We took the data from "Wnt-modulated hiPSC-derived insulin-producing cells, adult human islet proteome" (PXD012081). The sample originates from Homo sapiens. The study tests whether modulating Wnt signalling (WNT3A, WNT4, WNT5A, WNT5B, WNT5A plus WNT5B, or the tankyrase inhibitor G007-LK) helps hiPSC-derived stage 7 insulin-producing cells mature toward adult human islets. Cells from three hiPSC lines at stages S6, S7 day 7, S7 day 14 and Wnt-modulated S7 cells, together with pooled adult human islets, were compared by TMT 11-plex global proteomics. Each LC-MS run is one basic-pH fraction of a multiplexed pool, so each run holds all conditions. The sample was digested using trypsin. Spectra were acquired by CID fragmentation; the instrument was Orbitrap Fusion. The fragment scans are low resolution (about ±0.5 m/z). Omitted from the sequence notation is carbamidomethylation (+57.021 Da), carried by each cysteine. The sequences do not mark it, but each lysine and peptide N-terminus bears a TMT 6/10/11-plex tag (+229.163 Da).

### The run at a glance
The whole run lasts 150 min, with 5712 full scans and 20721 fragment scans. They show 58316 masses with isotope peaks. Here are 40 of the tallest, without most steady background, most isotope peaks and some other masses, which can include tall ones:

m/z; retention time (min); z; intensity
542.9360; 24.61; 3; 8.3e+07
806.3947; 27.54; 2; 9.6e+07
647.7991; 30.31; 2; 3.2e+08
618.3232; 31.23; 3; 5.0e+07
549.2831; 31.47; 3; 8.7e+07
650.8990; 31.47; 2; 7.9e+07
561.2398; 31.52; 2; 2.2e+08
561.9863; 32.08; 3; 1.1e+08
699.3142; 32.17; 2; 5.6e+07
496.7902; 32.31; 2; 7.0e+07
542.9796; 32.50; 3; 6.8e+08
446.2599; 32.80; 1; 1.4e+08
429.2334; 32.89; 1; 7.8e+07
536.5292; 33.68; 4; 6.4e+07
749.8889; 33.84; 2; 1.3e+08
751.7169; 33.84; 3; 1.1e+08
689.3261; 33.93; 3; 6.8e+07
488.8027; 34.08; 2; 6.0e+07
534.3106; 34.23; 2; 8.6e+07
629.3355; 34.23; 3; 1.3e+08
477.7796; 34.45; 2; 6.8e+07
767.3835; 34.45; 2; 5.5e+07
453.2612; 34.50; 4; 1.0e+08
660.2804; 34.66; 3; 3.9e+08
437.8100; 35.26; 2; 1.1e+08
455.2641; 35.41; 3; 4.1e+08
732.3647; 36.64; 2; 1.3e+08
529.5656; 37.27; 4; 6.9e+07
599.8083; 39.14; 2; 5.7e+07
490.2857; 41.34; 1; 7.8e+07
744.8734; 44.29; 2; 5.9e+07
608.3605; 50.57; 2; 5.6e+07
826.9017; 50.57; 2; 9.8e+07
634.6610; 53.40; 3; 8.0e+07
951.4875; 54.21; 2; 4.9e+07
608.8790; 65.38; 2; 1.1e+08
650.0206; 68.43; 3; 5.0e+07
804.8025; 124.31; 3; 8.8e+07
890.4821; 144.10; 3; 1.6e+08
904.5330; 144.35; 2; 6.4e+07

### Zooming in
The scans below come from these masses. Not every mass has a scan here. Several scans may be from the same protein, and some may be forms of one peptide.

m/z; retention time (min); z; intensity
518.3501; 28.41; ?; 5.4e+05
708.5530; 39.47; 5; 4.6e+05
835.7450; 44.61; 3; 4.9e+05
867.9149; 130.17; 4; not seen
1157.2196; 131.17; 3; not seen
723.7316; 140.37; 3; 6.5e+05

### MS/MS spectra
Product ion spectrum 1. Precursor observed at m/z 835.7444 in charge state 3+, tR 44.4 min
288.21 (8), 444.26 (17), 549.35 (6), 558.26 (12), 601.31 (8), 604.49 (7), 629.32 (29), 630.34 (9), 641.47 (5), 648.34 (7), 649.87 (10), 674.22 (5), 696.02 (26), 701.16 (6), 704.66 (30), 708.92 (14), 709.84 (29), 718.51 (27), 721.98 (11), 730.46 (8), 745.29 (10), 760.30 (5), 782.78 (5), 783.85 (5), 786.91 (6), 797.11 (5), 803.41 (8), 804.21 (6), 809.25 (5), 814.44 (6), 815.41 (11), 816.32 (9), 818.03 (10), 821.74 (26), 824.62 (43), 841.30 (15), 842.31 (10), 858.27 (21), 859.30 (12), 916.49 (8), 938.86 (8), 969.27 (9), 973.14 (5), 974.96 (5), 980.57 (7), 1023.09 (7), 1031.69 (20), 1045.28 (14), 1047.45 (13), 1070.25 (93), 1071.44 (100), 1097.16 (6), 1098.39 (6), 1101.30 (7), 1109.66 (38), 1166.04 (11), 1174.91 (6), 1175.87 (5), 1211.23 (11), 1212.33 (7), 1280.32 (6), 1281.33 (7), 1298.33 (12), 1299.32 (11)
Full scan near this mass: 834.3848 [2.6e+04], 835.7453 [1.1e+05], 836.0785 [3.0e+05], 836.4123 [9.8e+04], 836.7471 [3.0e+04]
Assignment: VDNAPDQQNSHPDLAQEEIR
Reliability: near certain, 99%
Protein: Contactin-associated protein-like 2 (CNTNAP2, Q9UHC6)
Peak labels:
m/z 288.21: y(2)
m/z 444.26: b(2)
m/z 558.26: b(3)
m/z 604.49: y(10)++
m/z 629.32: b(4)
m/z 630.34: b(4) isotope
m/z 649.87: b(10)++ or y(17)+++
m/z 674.22: y(5)
m/z 704.66: y(12)++
m/z 718.51: b(11)++
m/z 745.29: y(6)
m/z 815.41: b(13)-H2O++
m/z 824.62: b(13)++
m/z 841.30: b(6)
m/z 842.31: b(6) isotope
m/z 858.27: y(7)
m/z 859.30: y(7) isotope
m/z 916.49: b(15)++
m/z 938.86: y(16)++
m/z 969.27: b(7)
m/z 980.57: b(16)++
m/z 1031.69: y(18)++
m/z 1045.28: b(17)++
m/z 1070.25: y(9)
m/z 1109.66: b(18)++
m/z 1166.04: b(19)++
m/z 1298.33: b(10)
m/z 1299.32: b(10) isotope

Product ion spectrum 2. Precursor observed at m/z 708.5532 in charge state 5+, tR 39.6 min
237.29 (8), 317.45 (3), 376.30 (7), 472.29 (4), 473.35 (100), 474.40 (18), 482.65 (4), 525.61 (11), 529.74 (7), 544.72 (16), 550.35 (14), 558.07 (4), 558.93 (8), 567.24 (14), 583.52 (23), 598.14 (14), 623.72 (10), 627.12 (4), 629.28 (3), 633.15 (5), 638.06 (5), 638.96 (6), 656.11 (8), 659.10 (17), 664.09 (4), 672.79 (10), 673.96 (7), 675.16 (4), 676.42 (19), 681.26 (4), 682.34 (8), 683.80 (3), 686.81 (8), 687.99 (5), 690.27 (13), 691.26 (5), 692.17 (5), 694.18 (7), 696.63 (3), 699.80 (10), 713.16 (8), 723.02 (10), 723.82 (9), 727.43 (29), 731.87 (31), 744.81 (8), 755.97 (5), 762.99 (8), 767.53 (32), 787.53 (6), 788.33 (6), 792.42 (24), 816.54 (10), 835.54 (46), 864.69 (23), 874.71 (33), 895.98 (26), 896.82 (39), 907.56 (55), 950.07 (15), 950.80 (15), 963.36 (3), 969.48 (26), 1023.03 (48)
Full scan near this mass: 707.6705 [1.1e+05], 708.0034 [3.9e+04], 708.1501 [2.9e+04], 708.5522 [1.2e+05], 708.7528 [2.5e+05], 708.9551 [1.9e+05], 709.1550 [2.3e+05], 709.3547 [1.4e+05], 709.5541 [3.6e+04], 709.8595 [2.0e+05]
Assignment: ESSPEKEAEEGCPEKESEEGCPK
Reliability: near certain, 99%
Protein: 17S U2 SnRNP complex component HTATSF1 (HTATSF1, O43719)
Peak labels:
m/z 237.29: y(2)++
m/z 376.30: y(1)
m/z 473.35: y(2)
m/z 474.40: y(2) isotope
m/z 558.93: b(6)++
m/z 623.72: b(7)++
m/z 659.10: b(8)++
m/z 690.27: y(4)
m/z 691.26: y(4) isotope
m/z 816.54: b(11)++
m/z 835.54: b(16)+++
m/z 864.69: b(17)+++
m/z 874.71: y(11)++
m/z 896.82: b(12)++
m/z 907.56: b(18)+++
m/z 950.80: b(19)+++
m/z 1023.03: b(21)+++

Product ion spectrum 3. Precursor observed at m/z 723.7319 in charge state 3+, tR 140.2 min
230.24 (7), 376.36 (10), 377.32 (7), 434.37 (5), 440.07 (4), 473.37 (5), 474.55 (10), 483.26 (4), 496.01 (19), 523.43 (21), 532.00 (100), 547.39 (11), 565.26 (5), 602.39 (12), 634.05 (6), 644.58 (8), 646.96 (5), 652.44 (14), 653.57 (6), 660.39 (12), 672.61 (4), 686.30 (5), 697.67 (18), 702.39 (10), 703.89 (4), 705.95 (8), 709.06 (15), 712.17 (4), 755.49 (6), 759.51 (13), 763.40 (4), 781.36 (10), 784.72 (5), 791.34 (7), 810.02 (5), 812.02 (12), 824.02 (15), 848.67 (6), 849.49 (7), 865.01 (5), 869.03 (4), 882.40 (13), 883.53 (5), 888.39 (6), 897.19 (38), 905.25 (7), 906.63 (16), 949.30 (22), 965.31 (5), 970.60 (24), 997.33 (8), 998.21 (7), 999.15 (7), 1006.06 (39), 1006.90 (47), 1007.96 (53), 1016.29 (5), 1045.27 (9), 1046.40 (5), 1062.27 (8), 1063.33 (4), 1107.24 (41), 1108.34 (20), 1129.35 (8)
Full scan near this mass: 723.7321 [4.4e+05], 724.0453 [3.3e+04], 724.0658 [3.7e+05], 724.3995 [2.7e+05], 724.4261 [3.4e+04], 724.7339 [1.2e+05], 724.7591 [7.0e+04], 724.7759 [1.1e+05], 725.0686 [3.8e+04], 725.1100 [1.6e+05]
Assignment: FGIIMRDPQTEEFK
Reliability: near certain, 99%
Protein: 17S U2 SnRNP complex component HTATSF1 (HTATSF1, O43719)
Peak labels:
m/z 376.36: y(1)
m/z 434.37: b(2)
m/z 474.55: b(6)++
m/z 523.43: y(2)
m/z 532.00: b(7)++
m/z 547.39: b(3)
m/z 644.58: b(9)++
m/z 652.44: y(3)
m/z 653.57: y(3) isotope
m/z 660.39: b(4)
m/z 755.49: y(10)++
m/z 759.51: b(11)++
m/z 781.36: y(4)
m/z 812.02: y(11)++
m/z 824.02: b(12)++
m/z 882.40: y(5)
m/z 883.53: y(5) isotope
m/z 897.19: y(13)++

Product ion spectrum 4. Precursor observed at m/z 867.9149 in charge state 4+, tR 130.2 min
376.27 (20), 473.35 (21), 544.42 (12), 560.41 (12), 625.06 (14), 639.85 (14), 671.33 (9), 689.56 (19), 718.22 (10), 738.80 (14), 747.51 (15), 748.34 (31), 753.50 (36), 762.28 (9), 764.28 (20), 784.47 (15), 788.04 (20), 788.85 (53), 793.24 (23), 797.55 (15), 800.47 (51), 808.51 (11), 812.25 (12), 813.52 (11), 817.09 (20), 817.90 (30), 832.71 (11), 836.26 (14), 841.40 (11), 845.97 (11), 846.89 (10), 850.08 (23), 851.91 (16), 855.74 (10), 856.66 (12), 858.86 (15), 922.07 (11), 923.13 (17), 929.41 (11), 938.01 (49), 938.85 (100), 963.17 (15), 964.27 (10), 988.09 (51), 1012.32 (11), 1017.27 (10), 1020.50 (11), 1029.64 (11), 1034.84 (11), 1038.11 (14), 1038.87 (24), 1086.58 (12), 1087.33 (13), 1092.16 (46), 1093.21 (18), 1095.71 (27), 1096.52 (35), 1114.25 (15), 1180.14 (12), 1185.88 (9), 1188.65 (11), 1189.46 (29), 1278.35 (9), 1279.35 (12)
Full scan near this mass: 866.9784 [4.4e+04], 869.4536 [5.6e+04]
Assignment: QAELEYEWDTVELQQEEQARPEYEAR
Reliability: near certain, 99%
Protein: Anoctamin-6 (ANO6, Q4KMQ2)
Peak labels:
m/z 560.41: y(9)++
m/z 671.33: b(4)
m/z 753.50: y(12)++
m/z 764.28: y(6)
m/z 793.24: y(19)+++
m/z 800.47: b(5)
m/z 836.26: y(20)+++
m/z 938.85: y(15)++
m/z 988.09: y(16)++
m/z 1189.46: y(19)++

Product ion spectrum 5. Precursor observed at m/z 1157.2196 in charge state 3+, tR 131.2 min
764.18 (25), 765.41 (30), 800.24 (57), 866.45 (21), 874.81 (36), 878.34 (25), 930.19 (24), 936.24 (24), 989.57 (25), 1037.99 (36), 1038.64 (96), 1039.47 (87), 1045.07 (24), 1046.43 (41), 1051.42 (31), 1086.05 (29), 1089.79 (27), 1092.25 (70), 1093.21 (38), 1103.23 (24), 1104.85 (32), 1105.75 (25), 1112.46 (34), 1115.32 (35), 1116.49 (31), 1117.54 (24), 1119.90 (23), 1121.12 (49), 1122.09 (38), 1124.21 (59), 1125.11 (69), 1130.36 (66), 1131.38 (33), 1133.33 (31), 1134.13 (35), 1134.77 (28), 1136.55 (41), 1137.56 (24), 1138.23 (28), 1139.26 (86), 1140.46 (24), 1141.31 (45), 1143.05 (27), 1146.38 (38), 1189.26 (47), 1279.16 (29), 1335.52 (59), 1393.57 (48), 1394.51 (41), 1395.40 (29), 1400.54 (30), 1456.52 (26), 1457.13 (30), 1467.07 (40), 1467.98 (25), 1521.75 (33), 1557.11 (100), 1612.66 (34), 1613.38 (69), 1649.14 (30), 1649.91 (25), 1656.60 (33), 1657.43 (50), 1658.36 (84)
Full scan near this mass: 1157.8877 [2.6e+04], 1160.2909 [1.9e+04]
Assignment: QAELEYEWDTVELQQEEQARPEYEAR as its M+1 isotope
Reliability: toss-up, 60%
Protein: Anoctamin-6 (ANO6, Q4KMQ2), if the peptide is right
Peak labels:
m/z 764.18: y(6)
m/z 800.24: b(5)
m/z 1038.64: y(17)++
m/z 1046.43: b(15)++
m/z 1092.25: b(7)
m/z 1093.21: b(7) isotope
m/z 1189.26: y(19)++
m/z 1335.52: y(21)++
m/z 1393.57: b(9)
m/z 1394.51: b(9) isotope
m/z 1456.52: y(23)++
m/z 1612.66: b(24)++

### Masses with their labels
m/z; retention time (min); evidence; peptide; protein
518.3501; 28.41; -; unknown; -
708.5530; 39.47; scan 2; ESSPEKEAEEGCPEKESEEGCPK; HTATSF1
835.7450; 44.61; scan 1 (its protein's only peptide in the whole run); VDNAPDQQNSHPDLAQEEIR; CNTNAP2 (rests on one peptide)
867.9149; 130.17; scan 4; QAELEYEWDTVELQQEEQARPEYEAR; ANO6
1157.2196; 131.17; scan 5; QAELEYEWDTVELQQEEQARPEYEAR as its M+1 isotope (uncertain); ANO6, if the peptide is right
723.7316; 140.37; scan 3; FGIIMRDPQTEEFK; HTATSF1

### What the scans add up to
- Scans 2 and 3: 2 peptides of 17S U2 SnRNP complex component HTATSF1 (HTATSF1, O43719). These scans cover residues 156-169 and 451-473 of its 755 residues.